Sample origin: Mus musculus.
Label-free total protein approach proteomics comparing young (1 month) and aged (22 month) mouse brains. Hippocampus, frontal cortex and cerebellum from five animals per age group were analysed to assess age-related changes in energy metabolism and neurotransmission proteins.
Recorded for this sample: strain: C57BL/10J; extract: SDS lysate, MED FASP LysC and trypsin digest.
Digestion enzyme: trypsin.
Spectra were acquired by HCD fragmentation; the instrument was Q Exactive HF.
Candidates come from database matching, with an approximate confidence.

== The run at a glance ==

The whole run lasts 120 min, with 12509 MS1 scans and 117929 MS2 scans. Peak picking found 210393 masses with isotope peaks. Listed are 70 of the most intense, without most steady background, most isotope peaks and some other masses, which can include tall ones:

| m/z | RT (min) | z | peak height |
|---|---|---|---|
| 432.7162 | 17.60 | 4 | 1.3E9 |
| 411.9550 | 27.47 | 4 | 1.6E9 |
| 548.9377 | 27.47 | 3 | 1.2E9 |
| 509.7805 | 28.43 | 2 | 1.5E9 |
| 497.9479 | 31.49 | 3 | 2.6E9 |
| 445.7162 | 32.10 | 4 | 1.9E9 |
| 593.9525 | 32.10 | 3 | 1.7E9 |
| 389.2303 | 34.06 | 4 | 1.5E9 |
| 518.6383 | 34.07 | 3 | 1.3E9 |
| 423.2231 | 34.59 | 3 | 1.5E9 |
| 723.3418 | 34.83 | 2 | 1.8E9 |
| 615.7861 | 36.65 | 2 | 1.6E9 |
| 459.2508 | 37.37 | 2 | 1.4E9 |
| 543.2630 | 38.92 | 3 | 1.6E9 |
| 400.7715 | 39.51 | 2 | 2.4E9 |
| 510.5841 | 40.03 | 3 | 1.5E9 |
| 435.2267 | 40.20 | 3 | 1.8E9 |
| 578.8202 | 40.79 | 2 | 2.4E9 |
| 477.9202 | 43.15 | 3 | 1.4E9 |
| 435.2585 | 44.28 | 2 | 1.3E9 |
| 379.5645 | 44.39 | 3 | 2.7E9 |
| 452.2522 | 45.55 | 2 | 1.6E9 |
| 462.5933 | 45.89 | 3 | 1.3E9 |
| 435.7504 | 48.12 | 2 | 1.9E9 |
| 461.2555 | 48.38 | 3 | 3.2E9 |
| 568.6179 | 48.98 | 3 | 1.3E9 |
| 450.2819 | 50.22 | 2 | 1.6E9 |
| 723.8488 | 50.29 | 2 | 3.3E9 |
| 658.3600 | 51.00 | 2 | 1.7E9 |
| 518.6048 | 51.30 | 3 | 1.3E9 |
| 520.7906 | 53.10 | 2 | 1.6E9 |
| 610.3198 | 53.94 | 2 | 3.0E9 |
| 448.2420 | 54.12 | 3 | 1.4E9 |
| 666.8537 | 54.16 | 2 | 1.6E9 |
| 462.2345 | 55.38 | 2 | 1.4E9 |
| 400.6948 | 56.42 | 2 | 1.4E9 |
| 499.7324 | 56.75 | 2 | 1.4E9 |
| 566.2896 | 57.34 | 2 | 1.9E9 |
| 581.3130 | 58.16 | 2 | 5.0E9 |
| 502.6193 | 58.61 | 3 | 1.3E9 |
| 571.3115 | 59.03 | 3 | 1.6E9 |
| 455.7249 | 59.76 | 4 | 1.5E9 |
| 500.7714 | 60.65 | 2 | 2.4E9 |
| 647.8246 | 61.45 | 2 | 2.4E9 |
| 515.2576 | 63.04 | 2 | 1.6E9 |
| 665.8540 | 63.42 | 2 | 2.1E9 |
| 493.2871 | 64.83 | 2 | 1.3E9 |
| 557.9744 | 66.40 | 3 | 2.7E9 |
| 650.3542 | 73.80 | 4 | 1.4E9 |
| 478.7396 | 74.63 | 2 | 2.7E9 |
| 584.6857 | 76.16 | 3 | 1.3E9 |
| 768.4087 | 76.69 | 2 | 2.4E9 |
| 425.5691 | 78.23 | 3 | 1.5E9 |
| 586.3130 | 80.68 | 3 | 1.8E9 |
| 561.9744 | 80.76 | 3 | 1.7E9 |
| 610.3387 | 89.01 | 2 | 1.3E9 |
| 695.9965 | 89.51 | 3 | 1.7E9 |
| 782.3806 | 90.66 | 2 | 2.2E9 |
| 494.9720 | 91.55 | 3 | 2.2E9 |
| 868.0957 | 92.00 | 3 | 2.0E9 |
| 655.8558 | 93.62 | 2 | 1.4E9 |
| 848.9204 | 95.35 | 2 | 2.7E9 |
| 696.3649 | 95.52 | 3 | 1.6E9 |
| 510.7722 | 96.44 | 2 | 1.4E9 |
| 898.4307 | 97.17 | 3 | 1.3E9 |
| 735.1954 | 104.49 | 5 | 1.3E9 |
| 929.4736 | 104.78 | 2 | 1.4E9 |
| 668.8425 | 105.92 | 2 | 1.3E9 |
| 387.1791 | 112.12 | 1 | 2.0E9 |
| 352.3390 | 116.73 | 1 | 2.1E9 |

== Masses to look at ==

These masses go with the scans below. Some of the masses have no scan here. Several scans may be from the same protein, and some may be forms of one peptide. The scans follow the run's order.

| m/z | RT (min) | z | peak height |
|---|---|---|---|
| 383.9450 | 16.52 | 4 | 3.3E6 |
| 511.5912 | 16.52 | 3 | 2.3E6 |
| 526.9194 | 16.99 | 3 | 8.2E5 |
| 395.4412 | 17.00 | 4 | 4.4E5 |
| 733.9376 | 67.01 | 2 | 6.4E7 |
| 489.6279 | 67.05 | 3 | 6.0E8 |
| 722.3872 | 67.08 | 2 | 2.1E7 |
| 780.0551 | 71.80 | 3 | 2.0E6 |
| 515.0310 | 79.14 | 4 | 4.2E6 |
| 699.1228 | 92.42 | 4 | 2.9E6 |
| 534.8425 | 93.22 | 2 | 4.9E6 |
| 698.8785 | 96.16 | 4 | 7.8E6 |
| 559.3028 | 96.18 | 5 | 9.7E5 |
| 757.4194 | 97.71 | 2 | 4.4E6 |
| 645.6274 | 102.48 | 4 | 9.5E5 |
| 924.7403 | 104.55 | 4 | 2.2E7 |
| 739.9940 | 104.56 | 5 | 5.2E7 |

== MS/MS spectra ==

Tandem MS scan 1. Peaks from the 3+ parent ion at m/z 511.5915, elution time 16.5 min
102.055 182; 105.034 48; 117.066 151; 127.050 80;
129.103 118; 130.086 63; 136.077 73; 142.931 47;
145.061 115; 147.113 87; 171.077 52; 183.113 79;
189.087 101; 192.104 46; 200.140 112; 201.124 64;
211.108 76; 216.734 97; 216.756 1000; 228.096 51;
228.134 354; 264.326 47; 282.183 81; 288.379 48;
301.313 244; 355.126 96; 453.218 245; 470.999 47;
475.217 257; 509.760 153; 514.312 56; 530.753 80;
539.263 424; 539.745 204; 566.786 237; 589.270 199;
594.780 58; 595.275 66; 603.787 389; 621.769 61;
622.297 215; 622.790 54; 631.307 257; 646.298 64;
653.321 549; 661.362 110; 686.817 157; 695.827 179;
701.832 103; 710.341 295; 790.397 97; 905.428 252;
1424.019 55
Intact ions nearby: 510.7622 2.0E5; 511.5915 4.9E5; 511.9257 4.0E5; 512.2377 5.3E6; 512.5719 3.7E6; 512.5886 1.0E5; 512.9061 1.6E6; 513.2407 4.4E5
Identified fragments:
147.113	y1
539.263	y10(2+)
603.787	y11(2+)
653.321	y12(2+)
710.341	y13(2+)
228.134	b2
129.103	y1-18
130.086	y1-17
530.753	y10-17(2+)
594.780	y11-18(2+)
595.275	y11-17(2+)
701.832	y13-17(2+)
211.108	b2-17
200.140	a2
102.055	immonium E
Rank 1: LNVEGTERGNCGRK [90%]

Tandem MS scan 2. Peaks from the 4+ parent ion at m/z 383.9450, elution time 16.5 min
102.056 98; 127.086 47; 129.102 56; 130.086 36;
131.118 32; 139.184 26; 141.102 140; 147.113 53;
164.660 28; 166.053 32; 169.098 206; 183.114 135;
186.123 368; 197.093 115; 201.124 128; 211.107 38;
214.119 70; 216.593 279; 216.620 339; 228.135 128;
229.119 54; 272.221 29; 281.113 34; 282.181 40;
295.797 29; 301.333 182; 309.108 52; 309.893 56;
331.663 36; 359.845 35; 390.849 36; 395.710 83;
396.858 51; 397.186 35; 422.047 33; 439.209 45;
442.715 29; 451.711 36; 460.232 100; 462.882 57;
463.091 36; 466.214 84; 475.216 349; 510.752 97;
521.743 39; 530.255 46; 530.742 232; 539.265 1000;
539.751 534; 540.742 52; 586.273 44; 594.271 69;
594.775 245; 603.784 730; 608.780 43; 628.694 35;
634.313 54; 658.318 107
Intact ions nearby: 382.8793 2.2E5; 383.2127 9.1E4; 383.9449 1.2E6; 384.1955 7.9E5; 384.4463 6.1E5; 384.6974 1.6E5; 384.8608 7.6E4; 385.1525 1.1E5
The same neutral mass as scan 1, at another charge and at about the same time. The peaks in common include scan 1's b2, y1, y10(2+) and y11(2+).
Identified fragments:
147.113	y1
634.313	y6
395.710	y7(2+)
460.232	y8(2+)
510.752	y9(2+)
539.265	y10(2+)
359.845	y10(3+)
603.784	y11(2+)
228.135	b2
462.882	b13(3+)
129.102	y1-18
130.086	y1-17
451.711	y8-17(2+)
530.255	y10-18(2+)
530.742	y10-17(2+)
594.775	y11-18(2+)
211.107	b2-17
186.123	NV-28 internal
201.124	VE-28 internal
214.119	NV internal
229.119	VE internal
102.056	immonium E
Rank 1: LNVEGTERGNCGRK [99%]

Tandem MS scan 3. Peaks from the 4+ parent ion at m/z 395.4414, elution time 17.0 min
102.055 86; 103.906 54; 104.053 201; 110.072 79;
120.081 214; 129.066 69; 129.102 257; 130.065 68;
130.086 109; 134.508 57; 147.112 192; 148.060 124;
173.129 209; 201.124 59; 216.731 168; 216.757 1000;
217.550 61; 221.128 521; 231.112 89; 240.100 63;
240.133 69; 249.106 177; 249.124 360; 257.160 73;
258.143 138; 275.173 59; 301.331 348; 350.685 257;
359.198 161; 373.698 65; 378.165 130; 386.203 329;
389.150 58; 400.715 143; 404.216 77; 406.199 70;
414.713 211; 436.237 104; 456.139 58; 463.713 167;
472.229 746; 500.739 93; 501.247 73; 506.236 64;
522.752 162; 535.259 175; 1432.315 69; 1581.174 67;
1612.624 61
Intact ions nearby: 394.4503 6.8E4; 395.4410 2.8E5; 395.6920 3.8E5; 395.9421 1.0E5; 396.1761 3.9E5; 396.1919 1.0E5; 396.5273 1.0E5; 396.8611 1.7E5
Identified fragments:
147.112	y1
275.173	y2
404.216	y3
535.259	y4
350.685	b5(2+)
414.713	b6(2+)
472.229	b7(2+)
522.752	b8(2+)
129.102	y1-18
130.086	y1-17
257.160	y2-18
258.143	y2-17
386.203	y3-18
406.199	b6-17(2+)
463.713	b7-17(2+)
389.150	MEQ internal
102.055	immonium E
104.053	immonium M
Rank 1: RSRWNQDTMEQK [99%]

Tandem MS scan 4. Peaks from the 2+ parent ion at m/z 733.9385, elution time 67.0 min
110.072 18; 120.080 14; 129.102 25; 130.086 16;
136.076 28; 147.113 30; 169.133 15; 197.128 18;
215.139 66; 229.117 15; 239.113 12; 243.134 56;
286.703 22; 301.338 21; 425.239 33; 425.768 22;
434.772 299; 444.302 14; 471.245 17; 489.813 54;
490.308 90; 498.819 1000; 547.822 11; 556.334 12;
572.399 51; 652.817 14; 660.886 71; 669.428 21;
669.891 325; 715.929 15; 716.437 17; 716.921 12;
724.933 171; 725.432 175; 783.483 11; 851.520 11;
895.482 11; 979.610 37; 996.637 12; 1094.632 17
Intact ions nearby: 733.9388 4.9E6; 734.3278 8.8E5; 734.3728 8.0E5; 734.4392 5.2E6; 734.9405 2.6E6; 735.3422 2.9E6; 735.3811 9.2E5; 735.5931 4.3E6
Identified fragments:
147.113	y1
572.399	y4
996.637	y8
498.819	y8(2+)
556.334	y9(2+)
243.134	b2
471.245	b4
895.482	b8
660.886	b11(2+)
129.102	y1-18
130.086	y1-17
783.483	y6-17
979.610	y8-17
489.813	y8-18(2+)
490.308	y8-17(2+)
1094.632	y9-17
547.822	y9-17(2+)
215.139	a2
724.933	prec-18(2+)
725.432	prec-17(2+)
169.133	PV-28 internal
197.128	PV internal
229.117	ID internal
425.239	IDPV internal
Rank 1: EIIDPVLDRIRK [99%]

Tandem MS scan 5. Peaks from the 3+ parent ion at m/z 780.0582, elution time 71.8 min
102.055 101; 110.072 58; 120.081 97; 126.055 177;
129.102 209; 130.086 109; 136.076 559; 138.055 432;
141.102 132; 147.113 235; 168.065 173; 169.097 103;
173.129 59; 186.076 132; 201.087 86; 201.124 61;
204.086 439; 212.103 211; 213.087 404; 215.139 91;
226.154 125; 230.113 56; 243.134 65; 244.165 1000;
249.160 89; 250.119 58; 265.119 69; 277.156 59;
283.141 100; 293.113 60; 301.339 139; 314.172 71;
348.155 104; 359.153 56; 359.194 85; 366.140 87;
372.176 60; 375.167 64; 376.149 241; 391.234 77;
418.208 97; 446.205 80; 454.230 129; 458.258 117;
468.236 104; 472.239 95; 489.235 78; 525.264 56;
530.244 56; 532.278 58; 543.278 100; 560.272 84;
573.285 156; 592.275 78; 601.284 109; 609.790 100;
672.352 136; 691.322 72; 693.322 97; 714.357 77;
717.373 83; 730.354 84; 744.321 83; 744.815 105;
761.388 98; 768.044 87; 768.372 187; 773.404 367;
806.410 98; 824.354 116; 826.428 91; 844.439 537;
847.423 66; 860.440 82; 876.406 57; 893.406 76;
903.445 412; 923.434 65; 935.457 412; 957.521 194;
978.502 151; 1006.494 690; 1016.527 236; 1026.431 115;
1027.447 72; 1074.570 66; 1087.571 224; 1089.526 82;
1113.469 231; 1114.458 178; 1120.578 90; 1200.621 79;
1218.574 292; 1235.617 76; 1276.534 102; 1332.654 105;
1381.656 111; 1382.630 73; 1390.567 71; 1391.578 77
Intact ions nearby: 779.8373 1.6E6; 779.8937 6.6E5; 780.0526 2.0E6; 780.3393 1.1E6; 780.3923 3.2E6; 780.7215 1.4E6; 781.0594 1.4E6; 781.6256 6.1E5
Identified fragments:
147.113	y1
244.165	y2
359.194	y3
458.258	y4
573.285	y5
672.352	y6
773.404	y7
844.439	y8
957.521	y9
1120.578	y10
1235.617	y11
1332.654	y12
277.156	b2
806.410	b7
935.457	b8
468.236	b8(2+)
1006.494	b9
1218.574	b11
609.790	b11(2+)
1381.656	b12
691.322	b12(2+)
129.102	y1-18
130.086	y1-17
226.154	y2-18
826.428	y8-18
543.278	b10-18(2+)
601.284	b11-17(2+)
249.160	a2
978.502	a9
141.102	AP-28 internal
169.097	AP internal
173.129	TV-28 internal
201.087	EA internal
201.124	TV internal
213.087	PD internal
314.172	VDV internal
359.153	GTEA internal
376.149	PDY internal
489.235	PDYL internal
560.272	PDYLA internal
102.055	immonium E
136.076	immonium Y
Rank 1: IYRNTGTEAPDYLATVDVDPK [99%]

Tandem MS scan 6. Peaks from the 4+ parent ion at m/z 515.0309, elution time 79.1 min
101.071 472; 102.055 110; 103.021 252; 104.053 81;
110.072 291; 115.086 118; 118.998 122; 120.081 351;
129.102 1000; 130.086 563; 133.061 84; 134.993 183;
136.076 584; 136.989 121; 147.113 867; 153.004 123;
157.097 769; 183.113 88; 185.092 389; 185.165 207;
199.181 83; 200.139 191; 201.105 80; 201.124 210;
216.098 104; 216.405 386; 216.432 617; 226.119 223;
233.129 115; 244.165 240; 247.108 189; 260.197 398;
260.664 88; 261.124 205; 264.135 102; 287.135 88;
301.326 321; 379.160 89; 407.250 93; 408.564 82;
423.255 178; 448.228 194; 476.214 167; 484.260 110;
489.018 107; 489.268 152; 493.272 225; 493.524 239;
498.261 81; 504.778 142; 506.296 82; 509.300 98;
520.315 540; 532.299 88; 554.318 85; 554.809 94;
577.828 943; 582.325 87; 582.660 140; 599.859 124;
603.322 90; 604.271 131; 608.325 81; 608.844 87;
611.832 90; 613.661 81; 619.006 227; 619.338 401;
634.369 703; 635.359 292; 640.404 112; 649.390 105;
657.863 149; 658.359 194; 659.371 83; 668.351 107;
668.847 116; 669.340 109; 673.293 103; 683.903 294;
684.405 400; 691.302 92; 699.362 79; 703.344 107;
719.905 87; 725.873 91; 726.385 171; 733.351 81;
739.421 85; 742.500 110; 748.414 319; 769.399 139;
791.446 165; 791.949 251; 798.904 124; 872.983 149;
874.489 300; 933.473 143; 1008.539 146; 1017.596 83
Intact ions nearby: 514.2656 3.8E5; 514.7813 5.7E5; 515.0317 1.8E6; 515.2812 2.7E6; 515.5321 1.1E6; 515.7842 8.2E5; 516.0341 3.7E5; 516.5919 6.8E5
Identified fragments:
147.113	y1
260.197	y2
423.255	y3
520.315	y4
260.664	y4(2+)
748.414	y6
1017.596	y8
509.300	y8(2+)
577.828	y9(2+)
634.369	y10(2+)
683.903	y11(2+)
791.446	y13(2+)
872.983	y14(2+)
582.325	y14(3+)
493.272	y16(4+)
185.092	b2
476.214	b4
691.302	b6
769.399	b13(2+)
129.102	y1-18
130.086	y1-17
739.421	y12-17(2+)
673.293	b6-18
157.097	a2
379.160	QYS internal
407.250	IHR internal
604.271	PQYSQ internal
703.344	PQYSQV internal
101.071	immonium Q
104.053	immonium M
110.072	immonium H
136.076	immonium Y
493.524	y16(4+) M+1
582.660	y14(3+) M+1
684.405	y11(2+) M+1
791.949	y13(2+) M+1
Rank 1: SPQYSQVIHRLPMPYLK [99%]

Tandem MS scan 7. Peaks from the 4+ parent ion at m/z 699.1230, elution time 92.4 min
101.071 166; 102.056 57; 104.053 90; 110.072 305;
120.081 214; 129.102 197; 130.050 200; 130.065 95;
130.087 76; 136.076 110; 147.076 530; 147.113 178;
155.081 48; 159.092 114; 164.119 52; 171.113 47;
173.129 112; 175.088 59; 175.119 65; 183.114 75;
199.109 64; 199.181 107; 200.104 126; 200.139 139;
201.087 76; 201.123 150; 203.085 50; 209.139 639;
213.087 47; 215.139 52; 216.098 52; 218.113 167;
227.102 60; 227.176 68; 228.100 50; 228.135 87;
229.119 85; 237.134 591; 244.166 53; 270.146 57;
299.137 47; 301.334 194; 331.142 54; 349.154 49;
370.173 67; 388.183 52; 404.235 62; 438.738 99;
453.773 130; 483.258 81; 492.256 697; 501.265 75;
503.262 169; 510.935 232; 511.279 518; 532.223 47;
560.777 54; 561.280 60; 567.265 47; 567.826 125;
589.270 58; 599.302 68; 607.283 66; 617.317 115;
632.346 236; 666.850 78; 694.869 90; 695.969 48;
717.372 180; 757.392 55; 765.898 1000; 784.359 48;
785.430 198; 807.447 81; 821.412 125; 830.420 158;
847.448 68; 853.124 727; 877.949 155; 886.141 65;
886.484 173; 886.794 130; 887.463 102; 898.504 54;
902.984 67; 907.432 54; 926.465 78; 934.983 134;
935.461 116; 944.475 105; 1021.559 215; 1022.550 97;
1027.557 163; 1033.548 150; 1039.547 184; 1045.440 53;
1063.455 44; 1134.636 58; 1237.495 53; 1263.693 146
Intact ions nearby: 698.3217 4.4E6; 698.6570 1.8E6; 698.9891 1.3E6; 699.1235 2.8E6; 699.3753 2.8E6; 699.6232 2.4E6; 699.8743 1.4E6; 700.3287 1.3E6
Identified fragments:
175.119	y1
492.256	y4
607.283	y5
438.738	y7(2+)
503.262	y8(2+)
560.777	y9(2+)
617.317	y10(2+)
666.850	y11(2+)
717.372	y12(2+)
765.898	y13(2+)
510.935	y13(3+)
830.420	y14(2+)
944.475	y16(2+)
853.124	y22(3+)
886.141	y23(3+)
237.134	b2
404.235	b7(2+)
453.773	b8(2+)
1021.559	b9
511.279	b9(2+)
1134.636	b10
567.826	b10(2+)
1263.693	b11
632.346	b11(2+)
757.392	y13-17(2+)
821.412	y14-18(2+)
877.949	y15-18(2+)
209.139	a2
694.869	prec-17(4+)
155.081	GP internal
171.113	AV internal
173.129	TV-28 internal
183.114	TV-18 internal
199.109	PT internal
201.123	TV internal
227.102	EP internal
229.119	DL internal
102.056	immonium E
110.072	immonium H
120.081	immonium F
136.076	immonium Y
561.280	y9(2+) M+1
Rank 1: HVPRAVFVDLEPTVIDEIRN(+0.98)GPYR [98%]

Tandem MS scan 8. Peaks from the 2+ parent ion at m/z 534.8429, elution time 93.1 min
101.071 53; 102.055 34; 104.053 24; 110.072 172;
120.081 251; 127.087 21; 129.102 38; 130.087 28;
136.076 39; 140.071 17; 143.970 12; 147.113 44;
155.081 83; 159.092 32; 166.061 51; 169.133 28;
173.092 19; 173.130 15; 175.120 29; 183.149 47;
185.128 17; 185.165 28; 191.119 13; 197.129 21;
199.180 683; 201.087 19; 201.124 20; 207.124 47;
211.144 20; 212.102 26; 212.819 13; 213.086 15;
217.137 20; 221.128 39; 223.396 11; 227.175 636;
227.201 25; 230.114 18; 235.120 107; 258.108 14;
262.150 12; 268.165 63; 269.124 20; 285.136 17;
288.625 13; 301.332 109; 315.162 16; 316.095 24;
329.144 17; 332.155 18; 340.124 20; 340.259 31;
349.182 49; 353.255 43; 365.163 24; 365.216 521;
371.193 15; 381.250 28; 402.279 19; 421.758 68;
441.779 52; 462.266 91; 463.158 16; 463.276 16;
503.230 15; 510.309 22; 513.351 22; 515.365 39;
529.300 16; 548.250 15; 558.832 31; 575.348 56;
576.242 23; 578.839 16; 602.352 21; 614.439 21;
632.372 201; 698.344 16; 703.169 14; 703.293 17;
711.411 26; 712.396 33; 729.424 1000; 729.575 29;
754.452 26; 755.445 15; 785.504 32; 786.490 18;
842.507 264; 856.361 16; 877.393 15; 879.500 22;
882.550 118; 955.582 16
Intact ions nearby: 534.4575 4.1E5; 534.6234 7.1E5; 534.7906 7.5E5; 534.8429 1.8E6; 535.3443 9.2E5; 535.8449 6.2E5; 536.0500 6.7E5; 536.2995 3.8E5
Identified fragments:
175.120	y1
262.150	y2
349.182	y3
462.266	y4
575.348	y5
632.372	y6
729.424	y7
365.216	y7(2+)
842.507	y8
421.758	y8(2+)
227.175	b2
340.259	b3
332.155	y3-17
711.411	y7-18
712.396	y7-17
199.180	a2
127.087	PG-28 internal
155.081	PG internal
173.130	IS-28 internal
183.149	LP-28 internal
201.124	IS internal
211.144	LP internal
268.165	LPG internal
381.250	ILPG internal
Rank 1: LILPGLISSR [99%]

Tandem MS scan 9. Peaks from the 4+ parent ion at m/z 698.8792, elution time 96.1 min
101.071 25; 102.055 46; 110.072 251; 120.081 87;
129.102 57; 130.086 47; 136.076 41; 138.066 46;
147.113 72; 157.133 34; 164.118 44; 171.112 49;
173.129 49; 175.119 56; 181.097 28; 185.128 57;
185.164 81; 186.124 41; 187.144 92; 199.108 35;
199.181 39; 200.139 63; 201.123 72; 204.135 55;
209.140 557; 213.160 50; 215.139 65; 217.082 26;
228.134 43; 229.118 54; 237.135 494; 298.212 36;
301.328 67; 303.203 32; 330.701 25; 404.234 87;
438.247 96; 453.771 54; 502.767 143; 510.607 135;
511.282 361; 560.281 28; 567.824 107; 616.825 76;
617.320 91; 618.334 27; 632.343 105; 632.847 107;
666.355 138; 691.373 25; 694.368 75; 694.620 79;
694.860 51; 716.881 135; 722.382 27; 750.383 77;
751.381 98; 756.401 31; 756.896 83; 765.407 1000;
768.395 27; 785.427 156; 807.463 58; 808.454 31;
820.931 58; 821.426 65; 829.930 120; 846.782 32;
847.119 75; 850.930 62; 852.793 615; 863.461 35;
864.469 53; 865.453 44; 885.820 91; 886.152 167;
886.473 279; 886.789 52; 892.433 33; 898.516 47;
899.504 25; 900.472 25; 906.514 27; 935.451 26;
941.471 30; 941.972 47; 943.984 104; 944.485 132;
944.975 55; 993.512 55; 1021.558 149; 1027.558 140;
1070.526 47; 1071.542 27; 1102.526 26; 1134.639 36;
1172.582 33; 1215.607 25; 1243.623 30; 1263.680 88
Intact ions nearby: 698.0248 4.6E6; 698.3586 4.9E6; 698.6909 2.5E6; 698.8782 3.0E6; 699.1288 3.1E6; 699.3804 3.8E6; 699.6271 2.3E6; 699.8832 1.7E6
Against scan 7, the neutral mass is about 0.98 Da lighter. Recurring here: that scan's b8(2+), b9, b9(2+), b10, b10(2+), b11, b11(2+) and y1. Moved by the same mass, divided by the ion's charge: that scan's y7(2+) to 438.247, y8(2+) to 502.767, y9(2+) to 560.281, y10(2+) to 616.825, y11(2+) to 666.355.
Identified fragments:
175.119	y1
438.247	y7(2+)
502.767	y8(2+)
560.281	y9(2+)
616.825	y10(2+)
666.355	y11(2+)
716.881	y12(2+)
765.407	y13(2+)
510.607	y13(3+)
829.930	y14(2+)
886.473	y15(2+)
943.984	y16(2+)
993.512	y17(2+)
768.395	y20(3+)
852.793	y22(3+)
885.820	y23(3+)
237.135	b2
330.701	b6(2+)
807.463	b7
404.234	b7(2+)
453.771	b8(2+)
1021.558	b9
511.282	b9(2+)
1134.639	b10
567.824	b10(2+)
1263.680	b11
632.343	b11(2+)
1102.526	y9-17
1215.607	y10-17
756.401	y13-18(2+)
756.896	y13-17(2+)
820.931	y14-18(2+)
821.426	y14-17(2+)
722.382	b13-18(2+)
209.140	a2
694.368	prec-18(4+)
694.620	prec-17(4+)
171.112	AV internal
173.129	TV-28 internal
181.097	PT-18 internal
185.164	VI-28 internal
199.108	PT internal
201.123	TV internal
213.160	VI internal
229.118	DL internal
102.055	immonium E
110.072	immonium H
120.081	immonium F
136.076	immonium Y
632.847	b11(2+) M+1
886.152	y23(3+) M+1
944.485	y16(2+) M+1
Rank 1: HVPRAVFVDLEPTVIDEIRNGPYR [99%]

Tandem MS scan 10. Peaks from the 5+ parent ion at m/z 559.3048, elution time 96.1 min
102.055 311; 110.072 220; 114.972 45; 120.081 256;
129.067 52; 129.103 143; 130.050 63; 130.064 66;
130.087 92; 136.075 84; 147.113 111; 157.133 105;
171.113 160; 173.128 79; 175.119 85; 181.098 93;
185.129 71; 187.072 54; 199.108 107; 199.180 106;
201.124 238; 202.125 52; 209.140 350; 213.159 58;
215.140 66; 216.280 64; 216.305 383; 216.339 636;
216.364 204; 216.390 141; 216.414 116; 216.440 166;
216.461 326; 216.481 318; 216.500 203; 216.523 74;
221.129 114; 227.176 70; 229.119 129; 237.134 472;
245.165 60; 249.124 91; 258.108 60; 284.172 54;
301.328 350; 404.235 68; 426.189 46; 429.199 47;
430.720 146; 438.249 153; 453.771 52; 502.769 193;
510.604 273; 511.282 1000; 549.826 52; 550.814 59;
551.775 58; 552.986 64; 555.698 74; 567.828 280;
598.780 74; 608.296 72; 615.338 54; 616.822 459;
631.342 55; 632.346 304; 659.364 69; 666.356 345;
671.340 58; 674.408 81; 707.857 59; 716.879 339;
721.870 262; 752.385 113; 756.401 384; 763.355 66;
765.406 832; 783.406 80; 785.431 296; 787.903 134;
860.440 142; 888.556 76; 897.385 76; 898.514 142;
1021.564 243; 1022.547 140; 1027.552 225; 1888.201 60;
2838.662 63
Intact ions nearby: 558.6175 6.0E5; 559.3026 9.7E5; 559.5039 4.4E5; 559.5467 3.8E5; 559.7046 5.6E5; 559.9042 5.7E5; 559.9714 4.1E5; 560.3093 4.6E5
Same neutral mass as scan 9, in a different charge state and at about the same time. Recurring here: that scan's y1, y7(2+), y8(2+), y10(2+), y11(2+), y12(2+), y13(2+) and y13(3+).
Identified fragments:
175.119	y1
438.249	y7(2+)
502.769	y8(2+)
616.822	y10(2+)
666.356	y11(2+)
716.879	y12(2+)
765.406	y13(2+)
510.604	y13(3+)
237.134	b2
404.235	b7(2+)
453.771	b8(2+)
1021.564	b9
511.282	b9(2+)
567.828	b10(2+)
632.346	b11(2+)
756.401	y13-18(2+)
209.140	a2
555.698	prec-18(5+)
171.113	AV internal
173.128	TV-28 internal
181.098	PT-18 internal
199.108	PT internal
201.124	TV internal
213.159	VI internal
229.119	DL internal
102.055	immonium E
110.072	immonium H
120.081	immonium F
136.075	immonium Y
202.125	TV internal M+1
Rank 1: HVPRAVFVDLEPTVIDEIRNGPYR [99%]

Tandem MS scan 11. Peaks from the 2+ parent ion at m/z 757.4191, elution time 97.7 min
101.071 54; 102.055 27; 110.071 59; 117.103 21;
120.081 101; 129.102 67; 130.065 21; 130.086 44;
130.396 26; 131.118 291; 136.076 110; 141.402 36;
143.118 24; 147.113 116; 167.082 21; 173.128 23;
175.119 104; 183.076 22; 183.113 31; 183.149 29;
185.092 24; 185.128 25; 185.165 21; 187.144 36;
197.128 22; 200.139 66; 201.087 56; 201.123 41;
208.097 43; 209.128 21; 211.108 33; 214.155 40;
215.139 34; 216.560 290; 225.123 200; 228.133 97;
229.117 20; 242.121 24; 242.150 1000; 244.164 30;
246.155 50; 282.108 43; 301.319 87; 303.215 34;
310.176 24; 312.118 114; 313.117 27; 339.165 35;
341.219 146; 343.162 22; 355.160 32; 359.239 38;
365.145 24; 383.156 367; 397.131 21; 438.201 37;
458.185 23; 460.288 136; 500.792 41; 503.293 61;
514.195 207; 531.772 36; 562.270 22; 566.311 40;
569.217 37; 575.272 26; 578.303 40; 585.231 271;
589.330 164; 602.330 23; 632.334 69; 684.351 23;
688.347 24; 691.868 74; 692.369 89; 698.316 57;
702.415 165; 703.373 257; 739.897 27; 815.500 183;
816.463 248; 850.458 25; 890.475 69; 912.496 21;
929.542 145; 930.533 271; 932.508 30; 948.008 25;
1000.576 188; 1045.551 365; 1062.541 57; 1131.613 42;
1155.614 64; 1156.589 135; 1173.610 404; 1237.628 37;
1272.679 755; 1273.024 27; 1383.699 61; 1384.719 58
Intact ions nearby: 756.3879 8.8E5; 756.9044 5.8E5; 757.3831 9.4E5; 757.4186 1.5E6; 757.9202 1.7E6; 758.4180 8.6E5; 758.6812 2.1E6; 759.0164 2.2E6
Identified fragments:
175.119	y1
246.155	y2
359.239	y3
460.288	y4
589.330	y5
702.415	y6
815.500	y7
930.533	y8
1045.551	y9
1173.610	y10
1272.679	y11
242.150	b2
341.219	b3
1156.589	y10-17
578.303	y10-18(2+)
691.868	y12-18(2+)
225.123	b2-17
214.155	a2
185.128	LA internal
187.144	TL-28 internal
197.128	TL-18 internal
200.139	QV-28 internal
201.123	DL-28 internal
215.139	TL internal
228.133	QV internal
229.117	DL internal
343.162	VQD internal
458.185	VQDD internal
101.071	immonium Q
102.055	immonium E
692.369	y12-18(2+) M+1
Rank 1: IQVQDDLLETLAR [90%]

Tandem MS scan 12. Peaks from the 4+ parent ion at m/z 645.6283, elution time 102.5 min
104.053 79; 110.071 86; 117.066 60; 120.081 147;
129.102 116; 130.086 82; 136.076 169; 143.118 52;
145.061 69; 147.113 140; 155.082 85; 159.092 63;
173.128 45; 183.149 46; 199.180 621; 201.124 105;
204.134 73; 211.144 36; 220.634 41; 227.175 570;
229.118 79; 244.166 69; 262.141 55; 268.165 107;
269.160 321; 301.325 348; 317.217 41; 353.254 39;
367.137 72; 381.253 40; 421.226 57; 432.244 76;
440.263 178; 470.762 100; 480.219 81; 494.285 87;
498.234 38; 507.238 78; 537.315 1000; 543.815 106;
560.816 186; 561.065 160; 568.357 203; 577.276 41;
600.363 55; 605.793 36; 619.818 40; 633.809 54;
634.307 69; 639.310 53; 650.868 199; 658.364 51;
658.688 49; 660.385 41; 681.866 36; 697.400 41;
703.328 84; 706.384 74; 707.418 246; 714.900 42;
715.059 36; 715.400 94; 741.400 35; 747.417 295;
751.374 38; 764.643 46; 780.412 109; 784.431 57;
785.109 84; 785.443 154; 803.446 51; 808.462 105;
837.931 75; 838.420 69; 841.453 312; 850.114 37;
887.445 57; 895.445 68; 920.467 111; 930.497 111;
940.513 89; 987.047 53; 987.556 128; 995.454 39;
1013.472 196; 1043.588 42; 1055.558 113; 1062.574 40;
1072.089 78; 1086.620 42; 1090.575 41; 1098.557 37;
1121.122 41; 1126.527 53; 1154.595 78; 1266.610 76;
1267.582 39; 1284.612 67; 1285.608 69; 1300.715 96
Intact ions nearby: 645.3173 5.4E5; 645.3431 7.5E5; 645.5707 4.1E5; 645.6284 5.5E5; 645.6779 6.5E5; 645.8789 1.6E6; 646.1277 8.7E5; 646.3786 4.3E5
Identified fragments:
147.113	y1
244.166	y2
568.357	y5
697.400	y6
784.431	y7
841.453	y8
421.226	y8(2+)
940.513	y9
470.762	y9(2+)
1055.558	y10
1154.595	y11
930.497	y17(2+)
987.047	y18(2+)
658.364	y18(3+)
1043.588	y19(2+)
1072.089	y20(2+)
715.059	y20(3+)
747.417	y21(3+)
560.816	y21(4+)
785.109	y22(3+)
227.175	b2
129.102	y1-18
130.086	y1-17
199.180	a2
268.165	LPG internal
136.076	immonium Y
561.065	y21(4+) M+1
785.443	y22(3+) M+1
Rank 1: LILPGLISSRIYVVDVGSEPRAPK [99%]
Further peaks fit a co-eluting peptide: DNHLLGTFDLTGIPPAPR, 3+, precursor 645.34. Ions: b3 367.137, y4 440.263, b4 480.219, y5 537.315, y7 707.418, b7 751.374, y8 808.462, b9 1013.472, b12 1284.612

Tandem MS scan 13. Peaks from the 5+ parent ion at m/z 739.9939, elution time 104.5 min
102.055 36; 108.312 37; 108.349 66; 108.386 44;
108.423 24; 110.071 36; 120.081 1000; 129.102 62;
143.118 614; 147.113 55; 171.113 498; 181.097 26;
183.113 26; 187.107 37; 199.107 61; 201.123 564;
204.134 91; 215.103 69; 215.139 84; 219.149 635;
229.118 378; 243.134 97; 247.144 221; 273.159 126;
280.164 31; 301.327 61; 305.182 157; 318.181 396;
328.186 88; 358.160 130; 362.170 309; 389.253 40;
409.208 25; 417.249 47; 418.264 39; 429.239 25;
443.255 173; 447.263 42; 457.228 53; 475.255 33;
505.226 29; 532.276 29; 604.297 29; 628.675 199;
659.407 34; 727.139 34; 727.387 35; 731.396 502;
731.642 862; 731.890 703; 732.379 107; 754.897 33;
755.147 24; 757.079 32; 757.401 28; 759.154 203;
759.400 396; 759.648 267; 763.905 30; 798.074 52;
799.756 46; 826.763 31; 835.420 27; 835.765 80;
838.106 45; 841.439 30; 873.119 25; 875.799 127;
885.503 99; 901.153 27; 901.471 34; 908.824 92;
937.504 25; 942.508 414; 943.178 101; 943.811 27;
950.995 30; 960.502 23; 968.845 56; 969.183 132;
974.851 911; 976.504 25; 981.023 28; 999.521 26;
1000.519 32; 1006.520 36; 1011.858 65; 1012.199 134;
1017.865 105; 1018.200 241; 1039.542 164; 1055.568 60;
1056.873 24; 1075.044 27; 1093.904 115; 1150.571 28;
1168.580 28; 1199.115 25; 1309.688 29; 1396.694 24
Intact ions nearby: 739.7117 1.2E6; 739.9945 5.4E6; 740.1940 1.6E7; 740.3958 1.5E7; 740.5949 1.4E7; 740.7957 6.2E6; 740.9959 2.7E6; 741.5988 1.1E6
Identified fragments:
147.113	y1
204.134	y2
305.182	y3
418.264	y4
659.407	y6
885.503	y8
443.255	y8(2+)
942.508	y16(2+)
628.675	y16(3+)
799.756	y20(3+)
838.106	y21(3+)
875.799	y22(3+)
908.824	y23(3+)
974.851	y25(3+)
1017.865	y26(3+)
1055.568	y27(3+)
1093.904	y28(3+)
171.113	b2
318.181	b3
417.249	b4
532.276	b5
129.102	y1-18
187.107	y2-17
201.123	y4-17(2+)
143.118	a2
389.253	a4
181.097	PT-18 internal
199.107	PT internal
215.103	VD internal
215.139	IT internal
219.149	VF-28 internal
229.118	DL internal
243.134	LE internal
247.144	VF internal
328.186	VDL internal
358.160	DLE internal
362.170	FVD internal
457.228	VDLE internal
475.255	FVDL internal
102.055	immonium E
110.071	immonium H
120.081	immonium F
1018.200	y26(3+) M+1
Rank 1: AVFVDLEPTVIDEIRN(+0.98)GPYRQLFHPEQLITGK [90%]

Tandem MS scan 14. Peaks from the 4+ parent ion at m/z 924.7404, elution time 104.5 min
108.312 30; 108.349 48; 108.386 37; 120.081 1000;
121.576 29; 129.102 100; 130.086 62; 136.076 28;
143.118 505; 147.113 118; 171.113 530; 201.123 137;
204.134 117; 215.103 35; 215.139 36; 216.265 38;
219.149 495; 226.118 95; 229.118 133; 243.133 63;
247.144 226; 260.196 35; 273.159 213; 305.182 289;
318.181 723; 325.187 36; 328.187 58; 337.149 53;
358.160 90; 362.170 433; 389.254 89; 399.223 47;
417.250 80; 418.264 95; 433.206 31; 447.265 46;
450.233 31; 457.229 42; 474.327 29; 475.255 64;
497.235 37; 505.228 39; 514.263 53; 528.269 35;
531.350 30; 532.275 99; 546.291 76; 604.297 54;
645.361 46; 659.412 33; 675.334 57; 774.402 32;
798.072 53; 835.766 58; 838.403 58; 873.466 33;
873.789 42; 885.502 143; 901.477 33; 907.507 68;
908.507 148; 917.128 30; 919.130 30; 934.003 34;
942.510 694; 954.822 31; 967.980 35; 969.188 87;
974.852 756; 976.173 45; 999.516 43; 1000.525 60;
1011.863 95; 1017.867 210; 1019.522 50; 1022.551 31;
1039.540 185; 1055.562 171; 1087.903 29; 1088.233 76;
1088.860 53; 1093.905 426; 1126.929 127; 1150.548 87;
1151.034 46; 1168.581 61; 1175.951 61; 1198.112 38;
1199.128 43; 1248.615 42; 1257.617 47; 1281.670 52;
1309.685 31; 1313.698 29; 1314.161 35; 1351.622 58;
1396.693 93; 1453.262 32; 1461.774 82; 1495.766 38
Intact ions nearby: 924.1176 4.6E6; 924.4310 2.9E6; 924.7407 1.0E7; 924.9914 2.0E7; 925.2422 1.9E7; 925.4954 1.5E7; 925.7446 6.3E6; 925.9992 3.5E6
The same neutral mass as scan 13, at another charge and at about the same time. The peaks in common include scan 13's y4, y6, y8, y16(2+), y25(3+), y26(3+), y27(3+) and y28(3+).
Identified fragments:
147.113	y1
204.134	y2
305.182	y3
418.264	y4
531.350	y5
659.412	y6
885.502	y8
942.510	y16(2+)
1199.128	y20(2+)
1461.774	y25(2+)
974.852	y25(3+)
1017.867	y26(3+)
1055.562	y27(3+)
1093.905	y28(3+)
1126.929	y29(3+)
1175.951	y30(3+)
171.113	b2
318.181	b3
417.250	b4
532.275	b5
645.361	b6
774.402	b7
129.102	y1-18
130.086	y1-17
201.123	y4-17(2+)
934.003	y16-17(2+)
1453.262	y25-17(2+)
514.263	b5-18
1281.670	b12-18
143.118	a2
389.254	a4
215.103	VD internal
215.139	IT internal
219.149	VF-28 internal
229.118	DL internal
243.133	LE internal
247.144	VF internal
328.187	VDL internal
358.160	DLE internal
362.170	FVD internal
457.229	VDLE internal
475.255	FVDL internal
120.081	immonium F
136.076	immonium Y
Rank 1: AVFVDLEPTVIDEIRN(+0.98)GPYRQLFHPEQLITGK [90%]

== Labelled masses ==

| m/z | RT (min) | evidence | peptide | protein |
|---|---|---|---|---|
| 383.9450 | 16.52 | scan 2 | LNVEGTERGNCGRK | Adam11 |
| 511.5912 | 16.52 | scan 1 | LNVEGTERGNCGRK | Adam11 |
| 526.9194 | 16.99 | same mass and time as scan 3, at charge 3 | RSRWNQDTMEQK | Sf1 |
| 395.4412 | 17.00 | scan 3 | RSRWNQDTMEQK | Sf1 |
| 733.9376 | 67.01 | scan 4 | EIIDPVLDRIRK | Tuba4a |
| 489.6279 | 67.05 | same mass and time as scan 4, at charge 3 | EIIDPVLDRIRK | Tuba4a |
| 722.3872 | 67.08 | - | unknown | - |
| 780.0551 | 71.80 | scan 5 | IYRNTGTEAPDYLATVDVDPK | Selenbp1 (or a close relative) |
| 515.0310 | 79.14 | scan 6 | SPQYSQVIHRLPMPYLK | Selenbp1 (or a close relative) |
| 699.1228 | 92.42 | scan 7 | HVPRAVFVDLEPTVIDEIRN(+0.98)GPYR | Tuba4a |
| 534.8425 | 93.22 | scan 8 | LILPGLISSR | Selenbp1 (or a close relative) |
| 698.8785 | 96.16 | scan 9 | HVPRAVFVDLEPTVIDEIRNGPYR | Tuba4a |
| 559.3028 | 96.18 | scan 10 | HVPRAVFVDLEPTVIDEIRNGPYR | Tuba4a |
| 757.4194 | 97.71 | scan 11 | IQVQDDLLETLAR | Adam11 |
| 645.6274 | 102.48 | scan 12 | LILPGLISSRIYVVDVGSEPRAPK | Selenbp1 (or a close relative) |
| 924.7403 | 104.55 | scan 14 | AVFVDLEPTVIDEIRN(+0.98)GPYRQLFHPEQLITGK | Tuba4a |
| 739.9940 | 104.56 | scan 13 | AVFVDLEPTVIDEIRN(+0.98)GPYRQLFHPEQLITGK | Tuba4a |

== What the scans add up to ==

- Scans 1, 2 and 11: 2 peptides of Disintegrin and metalloproteinase domain-containing protein 11 (Adam11, Q9R1V4). These scans cover residues 303-315 and 575-588 of its 773 residues.
- Scans 4, 7, 9, 10, 13 and 14: 3 peptides of Tubulin alpha-4A chain (Tuba4a, P68368). These scans cover residues 61-96 and 113-124 of its 448 residues.
- Scans 5, 6, 8 and 12: 4 peptides of Methanethiol oxidase (Selenbp1, P17563). These scans cover residues 32-69 and 94-117 of its 472 residues. Each could also come from a close relative.